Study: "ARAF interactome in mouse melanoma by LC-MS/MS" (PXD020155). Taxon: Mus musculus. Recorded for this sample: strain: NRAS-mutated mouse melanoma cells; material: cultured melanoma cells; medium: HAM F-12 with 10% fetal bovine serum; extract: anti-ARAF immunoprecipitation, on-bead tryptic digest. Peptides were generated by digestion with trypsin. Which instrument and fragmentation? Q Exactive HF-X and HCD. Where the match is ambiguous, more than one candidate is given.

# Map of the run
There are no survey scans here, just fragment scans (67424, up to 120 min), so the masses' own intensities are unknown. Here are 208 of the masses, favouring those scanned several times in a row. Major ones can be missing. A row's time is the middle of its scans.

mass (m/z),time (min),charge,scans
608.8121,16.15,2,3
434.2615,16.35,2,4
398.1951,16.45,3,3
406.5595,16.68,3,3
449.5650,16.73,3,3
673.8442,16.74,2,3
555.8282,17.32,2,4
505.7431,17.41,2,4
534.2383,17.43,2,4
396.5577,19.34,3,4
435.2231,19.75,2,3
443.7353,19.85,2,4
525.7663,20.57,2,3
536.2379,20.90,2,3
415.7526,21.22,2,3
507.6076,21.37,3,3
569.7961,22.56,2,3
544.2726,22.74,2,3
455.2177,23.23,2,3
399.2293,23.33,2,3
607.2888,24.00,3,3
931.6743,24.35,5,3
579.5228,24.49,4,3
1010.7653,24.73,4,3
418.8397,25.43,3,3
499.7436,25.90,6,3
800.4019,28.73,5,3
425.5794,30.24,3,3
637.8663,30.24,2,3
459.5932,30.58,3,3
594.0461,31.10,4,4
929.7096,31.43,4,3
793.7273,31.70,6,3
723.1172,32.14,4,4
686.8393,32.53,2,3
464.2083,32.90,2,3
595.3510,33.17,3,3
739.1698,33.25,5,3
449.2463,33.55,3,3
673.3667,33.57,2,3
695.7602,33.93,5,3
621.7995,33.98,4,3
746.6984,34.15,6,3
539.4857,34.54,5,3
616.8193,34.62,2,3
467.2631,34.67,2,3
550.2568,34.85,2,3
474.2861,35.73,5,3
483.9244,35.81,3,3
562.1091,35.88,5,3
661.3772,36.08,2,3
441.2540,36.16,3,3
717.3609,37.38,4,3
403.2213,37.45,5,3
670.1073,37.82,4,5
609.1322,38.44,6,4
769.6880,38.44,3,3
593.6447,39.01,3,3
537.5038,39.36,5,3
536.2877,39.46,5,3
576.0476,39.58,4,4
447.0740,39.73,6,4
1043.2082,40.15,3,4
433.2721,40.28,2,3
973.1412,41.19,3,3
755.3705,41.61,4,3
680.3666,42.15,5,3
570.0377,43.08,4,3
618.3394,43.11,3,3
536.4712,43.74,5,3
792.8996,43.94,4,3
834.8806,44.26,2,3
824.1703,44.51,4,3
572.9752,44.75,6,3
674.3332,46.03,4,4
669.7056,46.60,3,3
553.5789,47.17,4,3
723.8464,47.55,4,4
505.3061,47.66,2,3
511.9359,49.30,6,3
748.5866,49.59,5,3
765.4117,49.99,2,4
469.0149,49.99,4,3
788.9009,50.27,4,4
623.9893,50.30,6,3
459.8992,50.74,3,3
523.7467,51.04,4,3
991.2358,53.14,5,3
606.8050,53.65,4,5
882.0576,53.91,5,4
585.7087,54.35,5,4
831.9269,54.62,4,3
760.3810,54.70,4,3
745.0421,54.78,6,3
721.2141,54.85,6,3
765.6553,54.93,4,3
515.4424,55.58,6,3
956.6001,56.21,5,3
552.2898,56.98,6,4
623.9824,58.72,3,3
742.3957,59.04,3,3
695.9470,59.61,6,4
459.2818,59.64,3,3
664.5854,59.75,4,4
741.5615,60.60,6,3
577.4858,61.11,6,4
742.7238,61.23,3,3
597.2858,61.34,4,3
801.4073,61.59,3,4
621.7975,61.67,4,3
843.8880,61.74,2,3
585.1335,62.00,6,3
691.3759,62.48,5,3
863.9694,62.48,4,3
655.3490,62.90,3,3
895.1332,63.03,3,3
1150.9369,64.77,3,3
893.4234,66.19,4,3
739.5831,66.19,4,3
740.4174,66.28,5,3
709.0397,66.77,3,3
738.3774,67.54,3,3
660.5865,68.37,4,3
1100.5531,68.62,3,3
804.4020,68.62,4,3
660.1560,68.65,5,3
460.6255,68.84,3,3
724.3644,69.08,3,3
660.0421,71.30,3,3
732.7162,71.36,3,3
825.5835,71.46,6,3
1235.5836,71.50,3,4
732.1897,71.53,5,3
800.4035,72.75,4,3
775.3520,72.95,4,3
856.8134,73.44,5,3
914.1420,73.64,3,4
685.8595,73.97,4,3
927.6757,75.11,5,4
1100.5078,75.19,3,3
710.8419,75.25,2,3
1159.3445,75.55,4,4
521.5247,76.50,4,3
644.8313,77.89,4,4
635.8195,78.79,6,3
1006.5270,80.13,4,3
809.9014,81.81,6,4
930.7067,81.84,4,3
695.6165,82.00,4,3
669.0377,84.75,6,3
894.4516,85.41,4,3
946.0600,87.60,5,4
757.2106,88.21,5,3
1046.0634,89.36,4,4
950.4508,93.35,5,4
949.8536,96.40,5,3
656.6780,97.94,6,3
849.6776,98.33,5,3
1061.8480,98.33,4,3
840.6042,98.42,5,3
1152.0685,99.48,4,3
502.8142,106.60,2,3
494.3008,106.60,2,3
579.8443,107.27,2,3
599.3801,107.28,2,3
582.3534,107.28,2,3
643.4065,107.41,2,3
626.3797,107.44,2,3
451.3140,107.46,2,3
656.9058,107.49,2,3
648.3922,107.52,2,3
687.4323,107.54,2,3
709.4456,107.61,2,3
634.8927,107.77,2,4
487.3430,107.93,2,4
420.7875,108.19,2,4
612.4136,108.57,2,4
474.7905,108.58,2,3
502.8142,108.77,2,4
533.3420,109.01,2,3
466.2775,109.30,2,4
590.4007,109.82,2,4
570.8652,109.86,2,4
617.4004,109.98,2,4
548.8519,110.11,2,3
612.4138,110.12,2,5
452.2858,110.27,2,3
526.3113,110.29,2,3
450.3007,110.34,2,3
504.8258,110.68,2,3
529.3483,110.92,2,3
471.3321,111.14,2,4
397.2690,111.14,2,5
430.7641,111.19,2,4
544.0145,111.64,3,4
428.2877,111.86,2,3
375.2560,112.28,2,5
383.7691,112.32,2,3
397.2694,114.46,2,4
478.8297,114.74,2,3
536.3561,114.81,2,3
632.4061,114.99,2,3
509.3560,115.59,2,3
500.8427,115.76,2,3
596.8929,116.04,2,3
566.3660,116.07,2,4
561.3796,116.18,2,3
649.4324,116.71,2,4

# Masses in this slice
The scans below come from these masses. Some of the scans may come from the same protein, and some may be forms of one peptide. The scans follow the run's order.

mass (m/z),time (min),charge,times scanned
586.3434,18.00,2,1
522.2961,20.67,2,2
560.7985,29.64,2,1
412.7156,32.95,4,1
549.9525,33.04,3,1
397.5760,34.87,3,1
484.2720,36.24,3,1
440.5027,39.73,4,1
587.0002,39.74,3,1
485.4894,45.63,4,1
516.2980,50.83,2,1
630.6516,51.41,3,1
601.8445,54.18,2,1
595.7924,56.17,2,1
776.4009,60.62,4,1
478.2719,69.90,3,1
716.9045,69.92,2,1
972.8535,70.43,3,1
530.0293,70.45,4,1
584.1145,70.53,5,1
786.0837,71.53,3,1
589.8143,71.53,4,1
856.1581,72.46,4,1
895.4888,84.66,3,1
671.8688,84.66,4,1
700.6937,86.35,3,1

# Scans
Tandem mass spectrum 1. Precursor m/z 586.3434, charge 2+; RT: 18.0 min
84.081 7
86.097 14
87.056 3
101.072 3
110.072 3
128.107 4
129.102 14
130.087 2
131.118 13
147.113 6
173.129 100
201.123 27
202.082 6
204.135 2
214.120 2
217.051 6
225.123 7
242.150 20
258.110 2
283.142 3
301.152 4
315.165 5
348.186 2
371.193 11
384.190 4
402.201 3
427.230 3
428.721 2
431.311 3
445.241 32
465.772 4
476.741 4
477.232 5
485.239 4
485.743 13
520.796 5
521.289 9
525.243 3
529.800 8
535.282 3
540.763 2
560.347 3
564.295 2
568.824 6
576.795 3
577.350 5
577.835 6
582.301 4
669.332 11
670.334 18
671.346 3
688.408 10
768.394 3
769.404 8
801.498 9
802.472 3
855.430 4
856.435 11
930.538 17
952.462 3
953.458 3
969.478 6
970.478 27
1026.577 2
Assigned peaks: 84.081: imm. K-NH3 | 86.097: imm. L/I | 101.072: imm. Q | 129.102: y1-H2O | 130.087: y1-NH3 | 147.113: y1 | 225.123: b2-NH3 | 242.150: b2 | 371.193: b3 | 431.311: y3 | 465.772: y7 2+ | 520.796: y8-H2O 2+ | 521.289: y8-NH3 2+ | 529.800: y8 2+ | 560.347: y4 | 577.835: precursor-NH3 2+ | 688.408: y5 | 801.498: y6 | 930.538: y7
Matches:
  LQEIQERKK 99%
Apparently also in the isolation window: TVNSVSHPGSGK [z=2] - 201.123: b2 | 204.135: y2 | 315.165: b3 | 348.186: y4 | 402.201: b4 | 445.241: y5 | 582.301: y6 | 669.332: y7 | 855.430: y9 | 969.478: y10

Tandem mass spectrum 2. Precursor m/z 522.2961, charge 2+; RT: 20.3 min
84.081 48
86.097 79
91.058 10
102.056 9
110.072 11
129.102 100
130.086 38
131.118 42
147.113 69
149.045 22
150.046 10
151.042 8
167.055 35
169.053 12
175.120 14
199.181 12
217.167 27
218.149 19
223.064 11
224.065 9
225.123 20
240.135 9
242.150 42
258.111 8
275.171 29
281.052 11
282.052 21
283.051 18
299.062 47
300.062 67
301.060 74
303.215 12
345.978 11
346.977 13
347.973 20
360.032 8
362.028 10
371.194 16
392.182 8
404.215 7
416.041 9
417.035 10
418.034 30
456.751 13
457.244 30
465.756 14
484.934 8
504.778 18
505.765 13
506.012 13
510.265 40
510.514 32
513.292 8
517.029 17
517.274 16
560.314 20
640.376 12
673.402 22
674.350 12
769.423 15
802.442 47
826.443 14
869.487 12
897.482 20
Relative to scan 1, this peptide measures about 128.09 Da lighter. The peaks in common include that scan's b2, b3 and y1. Moved by the same mass, divided by the ion's charge: scan 1's y3 to 303.215 (y2 here), y5 to 560.314 (y4 here), y6 to 673.402 (y5 here), y7 to 802.442 (y6 here), y8 2+ to 465.756 (y7 2+ here).
Assigned peaks: 84.081: imm. K-NH3 | 86.097: imm. L/I | 102.056: imm. E | 129.102: y1-H2O | 130.086: y1-NH3 | 147.113: y1 | 225.123: b2-NH3 | 242.150: b2 | 303.215: y2 | 371.194: b3 | 456.751: y7-H2O 2+ | 457.244: y7-NH3 2+ | 465.756: y7 2+ | 513.292: precursor-H2O 2+ | 560.314: y4 | 673.402: y5 | 802.442: y6 | 869.487: a7 | 897.482: b7
Matches:
  LQEIQERK 99%

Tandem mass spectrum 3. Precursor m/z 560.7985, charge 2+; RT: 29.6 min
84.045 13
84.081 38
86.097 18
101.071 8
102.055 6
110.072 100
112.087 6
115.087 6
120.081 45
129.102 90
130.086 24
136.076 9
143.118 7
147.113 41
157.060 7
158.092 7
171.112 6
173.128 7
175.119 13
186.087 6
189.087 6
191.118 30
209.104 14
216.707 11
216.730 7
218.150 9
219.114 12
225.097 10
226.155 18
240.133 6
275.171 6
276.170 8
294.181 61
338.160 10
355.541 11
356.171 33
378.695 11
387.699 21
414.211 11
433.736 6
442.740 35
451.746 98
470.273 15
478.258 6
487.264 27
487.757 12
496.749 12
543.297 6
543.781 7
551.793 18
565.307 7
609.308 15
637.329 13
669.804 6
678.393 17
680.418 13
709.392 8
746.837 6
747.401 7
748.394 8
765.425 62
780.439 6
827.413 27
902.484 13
Assigned peaks: 84.081: imm. K-NH3 | 86.097: imm. L/I | 110.072: imm. H | 112.087: imm. R-NH3 | 120.081: imm. F | 129.102: y1-H2O | 130.086: y1-NH3 | 147.113: y1 | 191.118: a2 | 209.104: int(AH) | 219.114: b2 | 225.097: int(HS) | 276.170: y2-H2O | 294.181: y2 | 338.160: b3-H2O | 356.171: b3 | 414.211: b7 2+ | 442.740: y7-H2O 2+ | 451.746: y7 2+ | 478.258: y8-H2O 2+ | 487.264: y8 2+ | 551.793: precursor-H2O 2+ | 565.307: y4 | 678.393: y5 | 748.394: y6-NH3 | 765.425: y6 | 827.413: b7 | 902.484: y7
Matches:
  FAHSLRDFK 99%

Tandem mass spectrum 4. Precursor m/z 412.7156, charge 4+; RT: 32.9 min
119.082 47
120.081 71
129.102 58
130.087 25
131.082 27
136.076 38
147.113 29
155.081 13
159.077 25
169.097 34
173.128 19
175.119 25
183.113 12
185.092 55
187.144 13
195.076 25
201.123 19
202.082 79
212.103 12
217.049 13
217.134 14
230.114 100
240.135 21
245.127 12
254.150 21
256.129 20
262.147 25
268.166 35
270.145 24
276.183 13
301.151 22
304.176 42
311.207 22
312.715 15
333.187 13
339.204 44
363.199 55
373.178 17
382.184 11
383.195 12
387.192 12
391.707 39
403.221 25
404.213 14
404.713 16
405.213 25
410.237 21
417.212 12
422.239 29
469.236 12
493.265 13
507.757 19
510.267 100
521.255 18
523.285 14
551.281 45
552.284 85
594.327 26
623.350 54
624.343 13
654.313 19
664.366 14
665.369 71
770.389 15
Assigned peaks: 120.081: imm. F | 129.102: y1-H2O | 130.087: y1-NH3 | 131.082: y3 2+ | 147.113: y1 | 507.757: y9 2+ | 521.255: b4 | 770.389: y7
Matches:
  KFNMIPFEHRSGGK 90%

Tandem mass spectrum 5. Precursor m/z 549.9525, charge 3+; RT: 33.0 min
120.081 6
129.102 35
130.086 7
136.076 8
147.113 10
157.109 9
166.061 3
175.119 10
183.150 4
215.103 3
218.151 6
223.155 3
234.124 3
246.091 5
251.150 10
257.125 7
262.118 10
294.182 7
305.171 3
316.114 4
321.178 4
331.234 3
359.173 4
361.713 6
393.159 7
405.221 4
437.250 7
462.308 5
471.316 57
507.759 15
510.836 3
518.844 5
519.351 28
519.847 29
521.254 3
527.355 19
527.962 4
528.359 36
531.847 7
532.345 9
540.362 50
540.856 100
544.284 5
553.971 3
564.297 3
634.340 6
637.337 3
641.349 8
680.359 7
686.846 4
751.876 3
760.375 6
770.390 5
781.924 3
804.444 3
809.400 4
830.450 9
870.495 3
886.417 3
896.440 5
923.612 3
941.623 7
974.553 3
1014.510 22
The same neutral mass as scan 4, at another charge and at about the same time. Shared peaks include that scan's b4, y1, y7 and y9 2+.
Assigned peaks: 120.081: imm. F | 129.102: y1-H2O | 130.086: y1-NH3 | 147.113: y1 | 321.178: y6 2+ | 507.759: y9 2+ | 521.254: b4 | 544.284: precursor-NH3 3+ | 564.297: y10 2+ | 634.340: b5 | 641.349: y6 | 686.846: y12 2+ | 760.375: y13 2+ | 770.390: y7 | 1014.510: y9
Matches:
  KFNMIPFEHRSGGK 99%

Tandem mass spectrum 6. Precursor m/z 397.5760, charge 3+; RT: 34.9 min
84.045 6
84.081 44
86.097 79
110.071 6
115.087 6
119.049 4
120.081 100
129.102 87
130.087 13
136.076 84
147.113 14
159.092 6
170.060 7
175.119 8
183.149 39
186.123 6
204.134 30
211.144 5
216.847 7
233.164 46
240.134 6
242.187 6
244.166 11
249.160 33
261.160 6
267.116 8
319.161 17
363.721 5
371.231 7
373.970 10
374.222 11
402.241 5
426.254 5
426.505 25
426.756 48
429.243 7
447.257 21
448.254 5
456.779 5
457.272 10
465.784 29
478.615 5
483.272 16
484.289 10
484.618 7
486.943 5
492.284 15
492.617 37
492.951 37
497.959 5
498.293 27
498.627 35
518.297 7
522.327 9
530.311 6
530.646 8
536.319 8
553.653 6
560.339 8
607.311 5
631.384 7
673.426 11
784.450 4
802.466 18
Assigned peaks: 84.045: imm. E-H2O | 84.081: imm. K-NH3 | 86.097: imm. L/I | 120.081: imm. F | 129.102: y1-H2O | 130.087: y1-NH3 | 147.113: y1 | 186.123: b3-H2O 2+ | 204.134: y2 | 233.164: a2 | 261.160: b2 | 319.161: y3 | 371.231: int(IKE) | 429.243: y4-H2O | 447.257: y4 | 456.779: y8-H2O 2+ | 457.272: y8-NH3 2+ | 465.784: y8 2+ | 518.297: b4 | 522.327: y9 2+ | 560.339: y5 | 631.384: b5 | 673.426: y6 | 784.450: y7-H2O | 802.466: y7
Matches:
  FIKELIKDGK 99%

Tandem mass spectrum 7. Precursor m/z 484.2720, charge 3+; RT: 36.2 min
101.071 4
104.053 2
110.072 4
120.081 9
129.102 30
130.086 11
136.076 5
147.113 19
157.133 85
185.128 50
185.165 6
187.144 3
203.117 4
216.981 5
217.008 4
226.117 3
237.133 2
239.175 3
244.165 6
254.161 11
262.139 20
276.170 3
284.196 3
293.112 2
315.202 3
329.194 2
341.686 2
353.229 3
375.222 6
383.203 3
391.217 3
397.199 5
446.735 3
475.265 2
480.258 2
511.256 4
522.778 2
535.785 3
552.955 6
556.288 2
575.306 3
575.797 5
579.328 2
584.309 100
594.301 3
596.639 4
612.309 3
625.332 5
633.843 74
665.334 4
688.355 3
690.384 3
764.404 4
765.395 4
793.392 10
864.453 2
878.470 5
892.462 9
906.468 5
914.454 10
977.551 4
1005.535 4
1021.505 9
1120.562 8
Assigned peaks: 101.071: imm. Q | 129.102: y1-H2O | 130.086: y1-NH3 | 147.113: y1 | 157.133: a2 | 185.128: b2 | 254.161: int(PR) | 262.139: y2 | 284.196: b3 | 353.229: int(VPR) | 375.222: y3 | 383.203: int(RPE) | 480.258: int(PRPE) | 535.785: y10 2+ | 575.306: y11-H2O 2+ | 575.797: y11-NH3 2+ | 584.309: y11 2+ | 594.301: int(PRPEGG) | 625.332: y12-NH3 2+ | 633.843: y12 2+ | 688.355: y7 | 690.384: y13 2+ | 914.454: y9
Matches:
  AIVPRPEGGAQLDK 99%

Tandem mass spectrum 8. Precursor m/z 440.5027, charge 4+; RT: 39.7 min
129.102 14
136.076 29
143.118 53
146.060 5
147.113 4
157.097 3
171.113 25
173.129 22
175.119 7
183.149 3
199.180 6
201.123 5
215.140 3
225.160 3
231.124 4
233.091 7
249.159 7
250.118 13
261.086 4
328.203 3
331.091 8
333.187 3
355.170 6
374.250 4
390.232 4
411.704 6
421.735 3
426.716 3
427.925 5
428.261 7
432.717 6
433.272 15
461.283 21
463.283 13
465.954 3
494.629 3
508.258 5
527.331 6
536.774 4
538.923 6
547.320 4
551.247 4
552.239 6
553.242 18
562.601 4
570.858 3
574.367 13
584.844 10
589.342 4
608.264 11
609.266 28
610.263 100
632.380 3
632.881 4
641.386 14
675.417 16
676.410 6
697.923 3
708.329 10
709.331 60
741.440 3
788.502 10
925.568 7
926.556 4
Assigned peaks: 129.102: y1-H2O | 136.076: imm. Y | 147.113: y1 | 250.118: a2 | 261.086: b2-NH3 | 374.250: y3 | 390.232: y10 3+ | 427.925: y11 3+ | 428.261: int(LSAR) | 461.283: y4 | 463.283: y8 2+ | 494.629: y13 3+ | 527.331: y9 2+ | 574.367: y5 | 584.844: y10 2+ | 632.380: y11-H2O 2+ | 632.881: y11-NH3 2+ | 641.386: y11 2+ | 675.417: y6 | 697.923: y12 2+ | 741.440: y13 2+ | 788.502: y7 | 925.568: y8
Matches:
  NYSLIDKHLTLSARK 99%

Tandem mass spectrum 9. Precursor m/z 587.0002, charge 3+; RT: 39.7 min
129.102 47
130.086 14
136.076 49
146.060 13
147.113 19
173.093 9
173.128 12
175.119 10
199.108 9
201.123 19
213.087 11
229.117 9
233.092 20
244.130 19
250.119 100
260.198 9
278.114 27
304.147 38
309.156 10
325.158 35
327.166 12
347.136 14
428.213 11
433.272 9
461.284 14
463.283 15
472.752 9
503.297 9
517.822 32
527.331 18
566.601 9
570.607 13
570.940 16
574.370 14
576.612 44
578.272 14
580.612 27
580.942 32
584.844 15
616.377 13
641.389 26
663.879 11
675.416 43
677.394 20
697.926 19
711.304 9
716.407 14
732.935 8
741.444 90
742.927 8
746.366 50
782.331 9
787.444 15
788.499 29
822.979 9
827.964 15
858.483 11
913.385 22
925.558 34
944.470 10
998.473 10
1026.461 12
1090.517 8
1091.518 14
The same neutral mass as scan 8, in a different charge state and at about the same time. The peaks in common include scan 8's y7, y8, y8 2+, y9 2+, y10 2+, y11 2+, y12 2+ and y13 2+.
Assigned peaks: 129.102: y1-H2O | 130.086: y1-NH3 | 136.076: imm. Y | 147.113: y1 | 173.128: int(SL-CO) | 201.123: int(SL) | 229.117: int(ID) | 244.130: int(DK) | 250.119: a2 | 278.114: b2 | 347.136: b3-H2O | 461.284: y4 | 463.283: y8 2+ | 527.331: y9 2+ | 574.370: y5 | 584.844: y10 2+ | 641.389: y11 2+ | 675.416: y6 | 697.926: y12 2+ | 732.935: y13-NH3 2+ | 741.444: y13 2+ | 788.499: y7 | 822.979: y14 2+ | 925.558: y8
Matches:
  NYSLIDKHLTLSARK 99%

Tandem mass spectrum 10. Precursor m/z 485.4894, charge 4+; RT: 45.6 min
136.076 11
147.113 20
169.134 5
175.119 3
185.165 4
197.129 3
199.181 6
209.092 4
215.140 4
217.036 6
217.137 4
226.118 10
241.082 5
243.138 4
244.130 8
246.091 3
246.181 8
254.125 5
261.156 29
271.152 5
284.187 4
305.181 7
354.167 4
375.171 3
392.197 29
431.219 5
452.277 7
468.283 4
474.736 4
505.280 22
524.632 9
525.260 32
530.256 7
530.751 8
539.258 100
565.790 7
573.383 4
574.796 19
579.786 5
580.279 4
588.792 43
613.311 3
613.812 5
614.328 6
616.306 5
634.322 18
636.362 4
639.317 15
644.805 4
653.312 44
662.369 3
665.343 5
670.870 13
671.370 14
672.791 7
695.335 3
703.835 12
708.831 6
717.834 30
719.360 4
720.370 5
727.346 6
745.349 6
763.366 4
Assigned peaks: 147.113: y1 | 244.130: y2-NH3 | 246.091: int(MN) | 254.125: b2-NH3 | 261.156: y2 | 271.152: b2 | 375.171: y3-NH3 | 392.197: y3 | 431.219: b7 2+ | 474.736: b8 2+ | 505.280: y4 | 530.256: b9-H2O 2+ | 539.258: b9 2+ | 579.786: b10-H2O 2+ | 580.279: b10-NH3 2+ | 588.792: b10 2+ | 634.322: y5 | 644.805: b11-NH3 2+ | 653.312: b11 2+ | 708.831: b12-H2O 2+ | 717.834: b12 2+ | 745.349: y6-H2O | 763.366: y6
Matches:
  NRFEGTRSEVEELMNK 99%

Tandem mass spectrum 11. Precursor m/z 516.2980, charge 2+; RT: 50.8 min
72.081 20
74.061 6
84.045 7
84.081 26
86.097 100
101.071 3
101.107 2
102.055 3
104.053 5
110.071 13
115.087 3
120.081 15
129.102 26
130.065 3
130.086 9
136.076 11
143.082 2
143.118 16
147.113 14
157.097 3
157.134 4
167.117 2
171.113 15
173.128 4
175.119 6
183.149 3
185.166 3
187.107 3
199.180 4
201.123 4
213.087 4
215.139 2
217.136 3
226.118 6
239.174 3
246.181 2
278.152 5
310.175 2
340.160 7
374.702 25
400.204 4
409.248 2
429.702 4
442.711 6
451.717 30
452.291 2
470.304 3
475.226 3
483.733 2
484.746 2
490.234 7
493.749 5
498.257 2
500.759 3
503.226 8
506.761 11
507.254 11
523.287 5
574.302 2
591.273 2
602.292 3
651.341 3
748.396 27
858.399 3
Assigned peaks: 72.081: imm. V | 84.045: imm. Q-NH3 | 84.081: imm. K-NH3 | 86.097: imm. L/I | 101.071: imm. Q | 101.107: imm. K | 129.102: y1-H2O | 130.086: y1-NH3 | 136.076: imm. Y | 143.118: a2 | 147.113: y1 | 171.113: b2 | 226.118: int(PQ) | 246.181: y2 | 340.160: int(PQN) | 374.702: y6 2+ | 409.248: y3 | 503.226: int(PQNY) | 523.287: y4 | 602.292: int(PQNYV) | 651.341: y5 | 748.396: y6
Matches:
  GLIPQNYVK 99%

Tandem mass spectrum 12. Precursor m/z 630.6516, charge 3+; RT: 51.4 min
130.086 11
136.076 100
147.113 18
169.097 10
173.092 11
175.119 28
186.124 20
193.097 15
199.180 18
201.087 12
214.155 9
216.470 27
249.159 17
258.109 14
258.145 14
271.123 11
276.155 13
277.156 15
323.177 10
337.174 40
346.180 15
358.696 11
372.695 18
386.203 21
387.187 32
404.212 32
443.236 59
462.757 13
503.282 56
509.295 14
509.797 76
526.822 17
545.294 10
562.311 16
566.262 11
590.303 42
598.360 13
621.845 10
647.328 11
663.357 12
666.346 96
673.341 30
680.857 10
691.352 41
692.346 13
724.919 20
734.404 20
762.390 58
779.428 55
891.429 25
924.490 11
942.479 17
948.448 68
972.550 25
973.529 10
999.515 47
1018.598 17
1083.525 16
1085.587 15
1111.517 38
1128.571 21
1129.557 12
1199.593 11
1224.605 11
Assigned peaks: 130.086: y1-NH3 | 136.076: imm. Y | 147.113: y1 | 173.092: int(TA) | 201.087: int(AE) | 249.159: int(YL-CO) | 258.109: int(QE) | 258.145: y2-H2O | 276.155: y2 | 277.156: int(YL) | 337.174: b6-H2O 2+ | 346.180: b6 2+ | 372.695: b7-H2O 2+ | 386.203: y3-H2O | 387.187: y3-NH3 | 404.212: y3 | 443.236: b4 | 503.282: y4 | 562.311: a5 | 590.303: b5 | 663.357: a6 | 666.346: y5 | 673.341: b6-H2O | 691.352: b6 | 762.390: b7 | 779.428: y6 | 891.429: b8 | 924.490: y7-H2O | 948.448: b9 | 999.515: y8 | 1083.525: a10 | 1111.517: b10 | 1199.593: y10 | 1224.605: b11
Matches:
  RASQFTAEGYLYVQEK 99%

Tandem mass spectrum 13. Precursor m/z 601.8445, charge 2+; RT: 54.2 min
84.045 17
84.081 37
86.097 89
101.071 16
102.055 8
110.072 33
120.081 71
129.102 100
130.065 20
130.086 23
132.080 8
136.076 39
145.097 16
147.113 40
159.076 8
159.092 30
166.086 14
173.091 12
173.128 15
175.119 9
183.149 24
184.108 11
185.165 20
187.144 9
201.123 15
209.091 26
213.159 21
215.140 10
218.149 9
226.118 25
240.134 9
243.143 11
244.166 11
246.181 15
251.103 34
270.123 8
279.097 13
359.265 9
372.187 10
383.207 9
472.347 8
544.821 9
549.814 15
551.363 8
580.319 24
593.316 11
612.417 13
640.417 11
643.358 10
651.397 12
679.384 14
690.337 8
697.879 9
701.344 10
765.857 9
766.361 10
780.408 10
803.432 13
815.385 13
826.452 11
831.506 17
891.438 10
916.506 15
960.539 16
Assigned peaks: 84.045: imm. E-H2O | 84.081: imm. K-NH3 | 86.097: imm. L/I | 102.055: imm. E | 129.102: y1-H2O | 130.086: y1-NH3 | 147.113: y1 | 226.118: b2-NH3 | 243.143: b2 | 246.181: y2 | 359.265: y3 | 372.187: b3 | 472.347: y4 | 544.821: y9 2+ | 831.506: y7 | 960.539: y8
Matches:
  NKEMLDILVK 99%

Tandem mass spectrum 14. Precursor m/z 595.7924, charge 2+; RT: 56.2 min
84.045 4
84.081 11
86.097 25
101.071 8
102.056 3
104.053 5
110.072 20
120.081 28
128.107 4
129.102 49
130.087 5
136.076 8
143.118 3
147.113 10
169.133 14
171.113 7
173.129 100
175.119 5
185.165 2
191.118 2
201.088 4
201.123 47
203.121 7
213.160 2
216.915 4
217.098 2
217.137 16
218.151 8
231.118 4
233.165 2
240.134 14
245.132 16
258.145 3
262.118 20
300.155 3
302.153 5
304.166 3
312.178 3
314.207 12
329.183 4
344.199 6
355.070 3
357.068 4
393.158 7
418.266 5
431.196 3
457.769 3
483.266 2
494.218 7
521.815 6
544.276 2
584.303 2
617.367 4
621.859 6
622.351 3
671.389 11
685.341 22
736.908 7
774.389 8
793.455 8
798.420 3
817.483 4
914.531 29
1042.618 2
Assigned peaks: 84.045: imm. E-H2O | 86.097: imm. L/I | 102.056: imm. E | 104.053: imm. M | 110.072: imm. H | 120.081: imm. F | 175.119: y1 | 262.118: b2 | 312.178: y2 | 393.158: b3 | 685.341: y5 | 798.420: y6
Matches:
  FNMIPFEHR 98%
Apparently also in the isolation window: TVLMVAEKPSLAQSIAK [z=3] - 147.113: y1 | 201.123: b2 | 218.151: y2 | 314.207: b3 | 418.266: y4 | 914.531: y9 | 1042.618: y10

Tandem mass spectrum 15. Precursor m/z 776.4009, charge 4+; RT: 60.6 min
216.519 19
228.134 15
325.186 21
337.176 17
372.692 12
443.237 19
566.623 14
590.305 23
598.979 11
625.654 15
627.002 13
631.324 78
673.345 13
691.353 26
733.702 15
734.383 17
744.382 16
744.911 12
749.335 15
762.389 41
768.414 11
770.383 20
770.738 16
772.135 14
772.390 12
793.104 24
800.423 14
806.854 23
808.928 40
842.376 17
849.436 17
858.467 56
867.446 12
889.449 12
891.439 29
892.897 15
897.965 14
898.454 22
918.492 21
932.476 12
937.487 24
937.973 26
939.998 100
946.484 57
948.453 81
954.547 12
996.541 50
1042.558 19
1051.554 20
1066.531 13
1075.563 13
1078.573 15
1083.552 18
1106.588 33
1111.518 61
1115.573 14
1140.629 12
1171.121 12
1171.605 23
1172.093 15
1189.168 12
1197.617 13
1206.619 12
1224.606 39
Against scan 12, this peptide measures about 1212.64 Da heavier. Recurring here: that scan's b4, b5, b6, b7, b8, b9, b10 and b11.
Assigned peaks: 228.134: int(VQ) | 337.176: b6-H2O 2+ | 372.692: b7-H2O 2+ | 443.237: b4 | 590.305: b5 | 627.002: y16 3+ | 673.345: b6-H2O | 691.353: b6 | 744.382: b7-H2O | 744.911: y13 2+ | 762.389: b7 | 772.135: precursor-NH3 4+ | 772.390: precursor-NH3 4+ isotope | 800.423: y14-NH3 2+ | 808.928: y14 2+ | 858.467: y15 2+ | 889.449: y8-H2O | 891.439: b8 | 939.998: y16 2+ | 948.453: b9 | 996.541: y17 2+ | 1075.563: y10 | 1106.588: y19 2+ | 1111.518: b10 | 1171.121: y20 2+ | 1197.617: y21-H2O 2+ | 1206.619: y21 2+ | 1224.606: b11
Matches:
  RASQFTAEGYLYVQEKRPAPFGSSWVK 90%

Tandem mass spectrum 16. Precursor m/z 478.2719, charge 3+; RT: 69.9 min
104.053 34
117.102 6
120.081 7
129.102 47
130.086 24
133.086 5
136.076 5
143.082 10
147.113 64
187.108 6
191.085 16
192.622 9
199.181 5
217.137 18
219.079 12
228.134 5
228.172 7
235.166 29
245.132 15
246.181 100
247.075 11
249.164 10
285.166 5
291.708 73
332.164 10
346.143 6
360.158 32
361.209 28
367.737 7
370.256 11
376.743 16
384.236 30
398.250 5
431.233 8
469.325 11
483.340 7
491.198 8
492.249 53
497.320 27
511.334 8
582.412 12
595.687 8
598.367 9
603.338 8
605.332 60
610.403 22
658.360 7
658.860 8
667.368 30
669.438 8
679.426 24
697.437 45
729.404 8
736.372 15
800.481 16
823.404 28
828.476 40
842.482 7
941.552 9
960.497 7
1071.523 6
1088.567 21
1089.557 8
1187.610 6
Assigned peaks: 104.053: imm. M | 129.102: y1-H2O | 130.086: y1-NH3 | 147.113: y1 | 191.085: int(SM-CO) | 192.622: b3 2+ | 217.137: int(ML-CO) | 219.079: int(SM) | 228.134: b2 | 228.172: y2-H2O | 245.132: int(ML) | 246.181: y2 | 247.075: int(MD) | 249.164: b4 2+ | 285.166: int(QR) | 332.164: int(LSM) | 346.143: int(MDV) | 360.158: int(LMD) | 361.209: y3 | 384.236: b3 | 398.250: int(QRL) | 469.325: a4 | 491.198: int(MLMD) | 492.249: y4 | 497.320: b4 | 511.334: int(QRLL) | 582.412: a5 | 603.338: y10 2+ | 605.332: y5 | 610.403: b5 | 658.360: y11-H2O 2+ | 658.860: y11-NH3 2+ | 667.368: y11 2+ | 669.438: a6 | 679.426: b6-H2O | 697.437: b6 | 736.372: y6 | 800.481: a7 | 823.404: y7 | 828.476: b7 | 941.552: b8
Matches:
  VQRLLSMLMDVK 99%

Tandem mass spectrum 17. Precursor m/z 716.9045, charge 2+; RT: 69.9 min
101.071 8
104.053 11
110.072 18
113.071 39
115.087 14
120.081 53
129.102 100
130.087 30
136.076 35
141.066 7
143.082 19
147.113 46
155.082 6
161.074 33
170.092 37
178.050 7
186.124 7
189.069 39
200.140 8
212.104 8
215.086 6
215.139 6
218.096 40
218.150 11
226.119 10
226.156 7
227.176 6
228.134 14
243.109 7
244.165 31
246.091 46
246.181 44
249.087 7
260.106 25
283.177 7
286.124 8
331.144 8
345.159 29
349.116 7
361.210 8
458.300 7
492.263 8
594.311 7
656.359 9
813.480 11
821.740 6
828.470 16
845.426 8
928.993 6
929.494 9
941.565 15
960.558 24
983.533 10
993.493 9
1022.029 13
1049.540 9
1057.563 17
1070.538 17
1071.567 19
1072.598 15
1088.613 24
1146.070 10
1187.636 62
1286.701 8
Same neutral mass as scan 16, in a different charge state and at about the same time. Recurring here: scan 16's b2, b7, b8, y1, y2 and y3.
Assigned peaks: 101.071: imm. Q | 104.053: imm. M | 129.102: y1-H2O | 130.087: y1-NH3 | 147.113: y1 | 200.140: a2 | 228.134: b2 | 246.181: y2 | 361.210: y3 | 594.311: b10 2+ | 828.470: b7 | 941.565: b8 | 1072.598: b9 | 1187.636: b10 | 1286.701: b11
Matches:
  VQRLLSMLMDVK 99%
Apparently also in the isolation window: NMVQFNLQTLPK [z=2] - 244.165: y2 | 246.091: b2 | 345.159: b3 | 458.300: y4 | 813.480: y7 | 960.558: y8 | 1088.613: y9

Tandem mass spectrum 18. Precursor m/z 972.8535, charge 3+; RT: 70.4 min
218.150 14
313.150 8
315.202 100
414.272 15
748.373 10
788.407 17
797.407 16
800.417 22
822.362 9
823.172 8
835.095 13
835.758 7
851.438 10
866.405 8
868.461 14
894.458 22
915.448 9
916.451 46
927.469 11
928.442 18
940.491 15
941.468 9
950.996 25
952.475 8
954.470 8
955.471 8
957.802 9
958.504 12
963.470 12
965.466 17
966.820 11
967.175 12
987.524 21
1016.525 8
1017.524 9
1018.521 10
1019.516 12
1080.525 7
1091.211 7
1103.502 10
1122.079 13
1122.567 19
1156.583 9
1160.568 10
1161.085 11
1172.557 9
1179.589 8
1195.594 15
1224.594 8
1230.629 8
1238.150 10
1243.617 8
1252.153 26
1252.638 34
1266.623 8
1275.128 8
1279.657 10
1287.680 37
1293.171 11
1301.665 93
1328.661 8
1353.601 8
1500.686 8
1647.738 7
Assigned peaks: 218.150: y2 | 315.202: y3 | 414.272: y4 | 788.407: b13-NH3 2+ | 851.438: y14-H2O 2+ | 967.175: precursor-NH3 3+ | 987.524: b8 | 1122.079: b18 2+ | 1195.594: b19 2+ | 1243.617: b20-NH3 2+ | 1252.153: b20 2+ | 1293.171: b21-NH3 2+ | 1301.665: b21 2+
Matches:
  QYLRSLPEPLMTYELHRDFIVPAK 90%

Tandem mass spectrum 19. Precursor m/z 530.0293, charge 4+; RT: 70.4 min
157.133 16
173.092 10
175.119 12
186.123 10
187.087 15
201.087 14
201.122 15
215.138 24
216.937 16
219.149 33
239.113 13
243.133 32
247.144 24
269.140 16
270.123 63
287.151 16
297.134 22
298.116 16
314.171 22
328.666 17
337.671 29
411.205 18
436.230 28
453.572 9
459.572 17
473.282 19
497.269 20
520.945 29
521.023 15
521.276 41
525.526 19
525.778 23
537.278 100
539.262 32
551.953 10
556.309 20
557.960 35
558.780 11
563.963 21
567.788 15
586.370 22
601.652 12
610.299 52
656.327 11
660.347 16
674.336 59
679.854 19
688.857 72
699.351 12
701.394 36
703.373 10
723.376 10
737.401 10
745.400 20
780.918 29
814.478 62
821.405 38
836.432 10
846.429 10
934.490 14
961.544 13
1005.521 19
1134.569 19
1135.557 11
Assigned peaks: 173.092: int(EA-CO) | 175.119: y1 | 186.123: int(GK) | 201.087: int(EA) | 215.138: int(LE-CO) | 239.113: int(HT) | 243.133: int(LE) | 269.140: y4 2+ | 287.151: a2 | 297.134: b2-H2O | 298.116: b2-NH3 | 314.171: int(LEA) | 328.666: y5-H2O 2+ | 337.671: y5 2+ | 411.205: y6 2+ | 436.230: y3 | 459.572: y12 3+ | 497.269: y13 3+ | 520.945: y14 3+ | 521.276: y14 3+ isotope | 525.526: precursor-H2O 4+ | 525.778: precursor-H2O 4+ isotope | 537.278: y4 | 539.262: b4-H2O | 558.780: y9-H2O 2+ | 563.963: y15 3+ | 567.788: y9 2+ | 601.652: y16 3+ | 610.299: b5-H2O | 656.327: y5-H2O | 660.347: y11 2+ | 674.336: y5 | 679.854: y12-H2O 2+ | 688.857: y12 2+ | 723.376: b6-H2O | 745.400: y13 2+ | 780.918: y14 2+ | 821.405: y6 | 836.432: y15-H2O 2+ | 934.490: y7 | 1005.521: y8 | 1134.569: y9
Matches:
  QWLEALGGKEALFHTFNR 99%

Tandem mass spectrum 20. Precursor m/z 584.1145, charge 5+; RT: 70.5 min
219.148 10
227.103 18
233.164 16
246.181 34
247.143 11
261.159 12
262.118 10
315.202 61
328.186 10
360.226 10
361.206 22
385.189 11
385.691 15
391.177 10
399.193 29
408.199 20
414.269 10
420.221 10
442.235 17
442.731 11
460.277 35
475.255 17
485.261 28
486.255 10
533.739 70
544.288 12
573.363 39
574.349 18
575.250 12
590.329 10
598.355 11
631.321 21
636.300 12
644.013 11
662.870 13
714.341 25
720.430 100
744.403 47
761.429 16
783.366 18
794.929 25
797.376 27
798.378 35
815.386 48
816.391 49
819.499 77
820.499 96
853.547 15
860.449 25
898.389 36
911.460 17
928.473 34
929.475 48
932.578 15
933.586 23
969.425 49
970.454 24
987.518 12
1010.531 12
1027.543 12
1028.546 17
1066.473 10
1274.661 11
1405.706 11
The same neutral mass as scan 18, in a different charge state and at about the same time. Shared peaks include scan 18's b8, y3 and y4.
Assigned peaks: 315.202: y3 | 414.269: y4 | 485.261: b8-H2O 2+ | 544.288: b4-NH3 | 590.329: b10-H2O 2+ | 598.355: y10 2+ | 631.321: b5-NH3 | 644.013: y16 3+ | 662.870: y11 2+ | 744.403: y12 2+ | 761.429: b6 | 794.929: y13 2+ | 860.449: y14 2+ | 987.518: b8
Matches:
  QYLRSLPEPLMTYELHRDFIVPAK 90%

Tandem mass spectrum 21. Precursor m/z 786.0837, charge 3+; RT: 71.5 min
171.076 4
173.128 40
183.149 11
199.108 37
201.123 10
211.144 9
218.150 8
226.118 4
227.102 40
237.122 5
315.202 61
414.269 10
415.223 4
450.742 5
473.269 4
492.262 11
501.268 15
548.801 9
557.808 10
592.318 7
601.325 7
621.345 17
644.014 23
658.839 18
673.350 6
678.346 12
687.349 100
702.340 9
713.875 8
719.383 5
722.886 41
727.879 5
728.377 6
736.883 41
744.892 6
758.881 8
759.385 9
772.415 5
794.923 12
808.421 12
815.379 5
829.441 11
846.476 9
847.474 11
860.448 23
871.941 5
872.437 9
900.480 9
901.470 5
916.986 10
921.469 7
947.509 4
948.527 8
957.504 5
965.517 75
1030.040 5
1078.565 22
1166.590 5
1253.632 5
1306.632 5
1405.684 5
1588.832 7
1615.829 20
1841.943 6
Compared with scan 20, this peptide measures about 560.31 Da lighter. Recurring here: that scan's y3, y4, y13 2+ and y14 2+. Shifted by that mass: that scan's b6 to 201.123 (b2 here).
Assigned peaks: 173.128: a2 | 201.123: b2 | 218.150: y2 | 315.202: y3 | 414.269: y4 | 772.415: y7-NH3 | 794.923: y13 2+ | 860.448: y14 2+ | 916.986: y15 2+ | 965.517: y16 2+ | 1030.040: y17 2+ | 1078.565: y18 2+ | 1588.832: y13
Matches:
  SLPEPLMTYELHRDFIVPAK 90%

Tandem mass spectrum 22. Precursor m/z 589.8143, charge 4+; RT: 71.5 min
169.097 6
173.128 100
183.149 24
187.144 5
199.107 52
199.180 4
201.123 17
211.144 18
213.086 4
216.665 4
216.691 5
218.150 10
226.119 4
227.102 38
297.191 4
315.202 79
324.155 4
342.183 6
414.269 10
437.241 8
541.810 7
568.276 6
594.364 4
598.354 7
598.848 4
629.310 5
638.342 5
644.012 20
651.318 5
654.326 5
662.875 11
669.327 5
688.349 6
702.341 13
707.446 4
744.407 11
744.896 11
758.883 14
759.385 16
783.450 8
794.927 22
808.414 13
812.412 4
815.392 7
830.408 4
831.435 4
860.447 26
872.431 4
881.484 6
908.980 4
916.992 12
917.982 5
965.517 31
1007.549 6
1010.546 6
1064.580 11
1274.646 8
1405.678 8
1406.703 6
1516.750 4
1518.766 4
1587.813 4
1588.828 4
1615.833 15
Same neutral mass as scan 21, in a different charge state and at about the same time. The peaks in common include scan 21's y2, y3, y4, y13, y13 2+, y14 2+, y15 2+ and y16 2+.
Assigned peaks: 169.097: int(PA) | 173.128: a2 | 183.149: int(LP-CO) | 199.107: int(PE-CO) | 201.123: b2 | 211.144: int(LP) | 218.150: y2 | 227.102: int(PE) | 297.191: y3-H2O | 315.202: y3 | 324.155: int(PEP) | 342.183: int(PLM) | 414.269: y4 | 437.241: int(LPEP) | 541.810: y9 2+ | 568.276: int(PEPLM) | 598.354: y10 2+ | 644.012: y16 3+ | 662.875: y11 2+ | 669.327: int(PEPLMT) | 744.407: y12 2+ | 794.927: y13 2+ | 860.447: y14 2+ | 916.992: y15 2+ | 965.517: y16 2+ | 1274.646: b11 | 1588.828: y13
Matches:
  SLPEPLMTYELHRDFIVPAK 99%

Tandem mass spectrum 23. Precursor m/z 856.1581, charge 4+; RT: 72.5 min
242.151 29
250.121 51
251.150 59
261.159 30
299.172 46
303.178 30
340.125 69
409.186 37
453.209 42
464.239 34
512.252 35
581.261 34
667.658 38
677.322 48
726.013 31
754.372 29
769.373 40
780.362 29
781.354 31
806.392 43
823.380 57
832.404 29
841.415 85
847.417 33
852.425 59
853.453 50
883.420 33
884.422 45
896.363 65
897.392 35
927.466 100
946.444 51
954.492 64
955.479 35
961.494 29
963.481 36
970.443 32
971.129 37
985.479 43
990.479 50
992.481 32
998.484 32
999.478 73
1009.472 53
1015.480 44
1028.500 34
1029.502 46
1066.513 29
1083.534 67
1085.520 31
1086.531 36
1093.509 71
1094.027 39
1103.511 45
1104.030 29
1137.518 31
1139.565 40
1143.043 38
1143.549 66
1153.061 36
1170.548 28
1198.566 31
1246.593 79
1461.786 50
Assigned peaks: 250.121: y2 | 340.125: b3 | 453.209: b4 | 512.252: y4 | 581.261: b5 | 726.013: b18 3+ | 754.372: y6 | 780.362: b19 3+ | 781.354: b7 | 823.380: b20 3+ | 841.415: y7 | 896.363: b8 | 946.444: b16 2+ | 954.492: y8 | 990.479: y24 3+ | 1009.472: b9 | 1066.513: y9-NH3 | 1083.534: y9 | 1093.509: y17 2+ | 1137.518: b10 | 1143.043: y18 2+ | 1143.549: y18 2+ isotope | 1198.566: y19-NH3 2+ | 1246.593: y10
Matches:
  DSHLQEADLQVEQNRQHFYELSLEYVCK 99%

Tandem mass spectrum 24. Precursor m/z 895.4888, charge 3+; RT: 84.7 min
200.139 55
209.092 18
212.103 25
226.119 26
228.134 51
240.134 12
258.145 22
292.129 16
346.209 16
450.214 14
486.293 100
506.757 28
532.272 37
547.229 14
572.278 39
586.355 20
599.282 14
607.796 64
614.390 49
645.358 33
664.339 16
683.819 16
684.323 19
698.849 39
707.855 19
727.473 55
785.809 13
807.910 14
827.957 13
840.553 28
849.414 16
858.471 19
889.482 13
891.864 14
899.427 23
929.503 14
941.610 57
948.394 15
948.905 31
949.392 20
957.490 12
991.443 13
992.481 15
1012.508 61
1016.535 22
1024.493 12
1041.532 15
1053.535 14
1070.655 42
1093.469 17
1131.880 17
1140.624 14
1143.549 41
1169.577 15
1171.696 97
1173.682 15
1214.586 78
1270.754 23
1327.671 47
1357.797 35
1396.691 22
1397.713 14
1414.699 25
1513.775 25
Assigned peaks: 200.139: a2 | 228.134: b2 | 258.145: y2-H2O | 450.214: b7 2+ | 486.293: y4 | 506.757: b8 2+ | 572.278: b9 2+ | 586.355: y10 2+ | 599.282: b10-NH3 2+ | 607.796: b10 2+ | 614.390: y5 | 664.339: b11 2+ | 698.849: b12-H2O 2+ | 707.855: b12 2+ | 727.473: y6 | 807.910: b14 2+ | 840.553: y7 | 889.482: precursor-H2O 3+ | 899.427: b7 | 941.610: y8 | 1012.508: b8 | 1070.655: y9 | 1143.549: b9 | 1171.696: y10 | 1214.586: b10 | 1270.754: y11 | 1327.671: b11 | 1357.797: y12 | 1396.691: b12-H2O | 1414.699: b12 | 1513.775: b13
Matches:
  NLEEQREIMALSVTETLIKPLEK 99%

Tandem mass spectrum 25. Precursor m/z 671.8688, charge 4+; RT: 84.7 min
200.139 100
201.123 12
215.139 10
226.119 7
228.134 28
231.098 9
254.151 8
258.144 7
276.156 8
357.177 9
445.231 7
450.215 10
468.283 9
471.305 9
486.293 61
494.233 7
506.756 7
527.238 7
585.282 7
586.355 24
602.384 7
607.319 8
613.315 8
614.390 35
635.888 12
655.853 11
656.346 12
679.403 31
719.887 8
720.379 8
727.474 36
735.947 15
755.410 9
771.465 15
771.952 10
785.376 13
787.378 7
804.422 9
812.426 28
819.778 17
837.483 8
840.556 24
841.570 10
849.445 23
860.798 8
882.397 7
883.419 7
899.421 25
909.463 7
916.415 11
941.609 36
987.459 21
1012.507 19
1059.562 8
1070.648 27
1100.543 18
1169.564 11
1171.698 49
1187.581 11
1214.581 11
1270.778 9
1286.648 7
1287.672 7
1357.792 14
The same neutral mass as scan 24, in a different charge state and at about the same time. The peaks in common include scan 24's y6, y7, y8, y9, y10, y10 2+, y11 and y12.
Assigned peaks: 200.139: a2 | 201.123: int(LS) | 215.139: int(TL) | 228.134: b2 | 231.098: int(TE) | 258.144: y2-H2O | 276.156: y2 | 357.177: b3 | 445.231: int(TETL) | 450.215: b7 2+ | 468.283: y4-H2O | 471.305: y8 2+ | 486.293: y4 | 506.756: b8 2+ | 586.355: y10 2+ | 614.390: y5 | 635.888: y11 2+ | 679.403: y12 2+ | 727.474: y6 | 735.947: y13 2+ | 771.465: y14 2+ | 819.778: y21 3+ | 840.556: y7 | 882.397: b7-NH3 | 899.421: b7 | 941.609: y8 | 1012.507: b8 | 1070.648: y9 | 1171.698: y10 | 1214.581: b10 | 1270.778: y11 | 1357.792: y12
Matches:
  NLEEQREIMALSVTETLIKPLEK 99%

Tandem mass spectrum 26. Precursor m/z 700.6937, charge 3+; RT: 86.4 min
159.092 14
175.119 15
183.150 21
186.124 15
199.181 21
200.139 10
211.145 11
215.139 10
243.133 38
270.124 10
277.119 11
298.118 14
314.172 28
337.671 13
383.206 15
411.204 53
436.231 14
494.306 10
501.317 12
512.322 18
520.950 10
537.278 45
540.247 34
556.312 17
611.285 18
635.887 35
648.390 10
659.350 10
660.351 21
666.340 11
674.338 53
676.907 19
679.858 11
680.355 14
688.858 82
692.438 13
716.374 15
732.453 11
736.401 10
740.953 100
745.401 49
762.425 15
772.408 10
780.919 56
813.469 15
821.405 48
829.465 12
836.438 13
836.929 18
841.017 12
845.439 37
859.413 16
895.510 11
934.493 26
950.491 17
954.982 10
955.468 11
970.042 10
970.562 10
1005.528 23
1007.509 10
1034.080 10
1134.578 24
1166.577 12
Relative to scan 19, the neutral mass is about 17.03 Da lighter. Shared peaks include scan 19's y6, y7, y8, y9, y11 2+, y12 2+, y13 2+ and y14 2+.
Assigned peaks: 159.092: imm. W | 175.119: y1 | 186.124: int(GK) | 215.139: int(LE-CO) | 243.133: int(LE) | 270.124: a2 | 298.118: b2 | 314.172: int(LEA) | 337.671: y5 2+ | 383.206: a3 | 411.204: b3 | 436.231: y3 | 537.278: y4 | 540.247: b4 | 611.285: b5 | 660.351: y11 2+ | 674.338: y5 | 679.858: y12-H2O 2+ | 680.355: y12-H2O 2+ isotope | 688.858: y12 2+ | 736.401: y13-H2O 2+ | 745.401: y13 2+ | 772.408: y14-NH3 2+ | 780.919: y14 2+ | 821.405: y6 | 836.438: y15-H2O 2+ | 836.929: y15-NH3 2+ | 845.439: y15 2+ | 934.493: y7 | 1005.528: y8 | 1134.578: y9 | 1166.577: b11
Matches:
  (-17.03)-QWLEALGGKEALFHTFNR 99%

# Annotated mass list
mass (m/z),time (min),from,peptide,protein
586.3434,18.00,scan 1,LQEIQERKK,Arhgap10
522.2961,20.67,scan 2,LQEIQERK,Arhgap10
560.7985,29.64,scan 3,FAHSLRDFK,Arhgap10
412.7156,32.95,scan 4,KFNMIPFEHRSGGK,Arhgap10
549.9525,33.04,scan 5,KFNMIPFEHRSGGK,Arhgap10
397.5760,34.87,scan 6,FIKELIKDGK,Arhgap10 (or a close relative)
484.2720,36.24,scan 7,AIVPRPEGGAQLDK,Arhgap10
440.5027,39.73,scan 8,NYSLIDKHLTLSARK,Arhgap10
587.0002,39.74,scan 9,NYSLIDKHLTLSARK,Arhgap10
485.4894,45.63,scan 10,NRFEGTRSEVEELMNK,Arhgap10
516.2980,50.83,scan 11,GLIPQNYVK,Arhgap10
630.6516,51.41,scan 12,RASQFTAEGYLYVQEK,Arhgap10
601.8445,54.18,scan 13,NKEMLDILVK,Arhgap10
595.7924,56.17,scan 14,FNMIPFEHR,Arhgap10
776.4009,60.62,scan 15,RASQFTAEGYLYVQEKRPAPFGSSWVK,Arhgap10
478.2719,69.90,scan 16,VQRLLSMLMDVK,Arhgap10
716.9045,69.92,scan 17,VQRLLSMLMDVK,Arhgap10
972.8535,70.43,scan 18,QYLRSLPEPLMTYELHRDFIVPAK,Arhgap10
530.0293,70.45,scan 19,QWLEALGGKEALFHTFNR,Arhgap10
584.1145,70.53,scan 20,QYLRSLPEPLMTYELHRDFIVPAK,Arhgap10
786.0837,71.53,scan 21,SLPEPLMTYELHRDFIVPAK,Arhgap10
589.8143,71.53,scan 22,SLPEPLMTYELHRDFIVPAK,Arhgap10
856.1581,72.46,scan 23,DSHLQEADLQVEQNRQHFYELSLEYVCK,Arhgap10
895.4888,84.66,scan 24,NLEEQREIMALSVTETLIKPLEK,Arhgap10
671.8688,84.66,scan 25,NLEEQREIMALSVTETLIKPLEK,Arhgap10
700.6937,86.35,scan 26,(-17.03)-QWLEALGGKEALFHTFNR,Arhgap10

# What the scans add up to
- Scans 1, 2, 3, 4, 5, 6, 7, 8, 9, 10, 11, 12, 13, 14, 15, 16, 17, 18, 19, 20, 21, 22, 23, 24, 25 and 26: 19 peptides of Rho GTPase-activating protein 10 (Arhgap10, Q6Y5D8). These scans cover residues 35-44, 60-68, 96-118, 141-155, 157-193, 237-252, 262-288, 299-312, 362-393, 426-437, 461-484, 506-515 and 776-784 of its 786 residues. 1 of the peptides could also come from a close relative.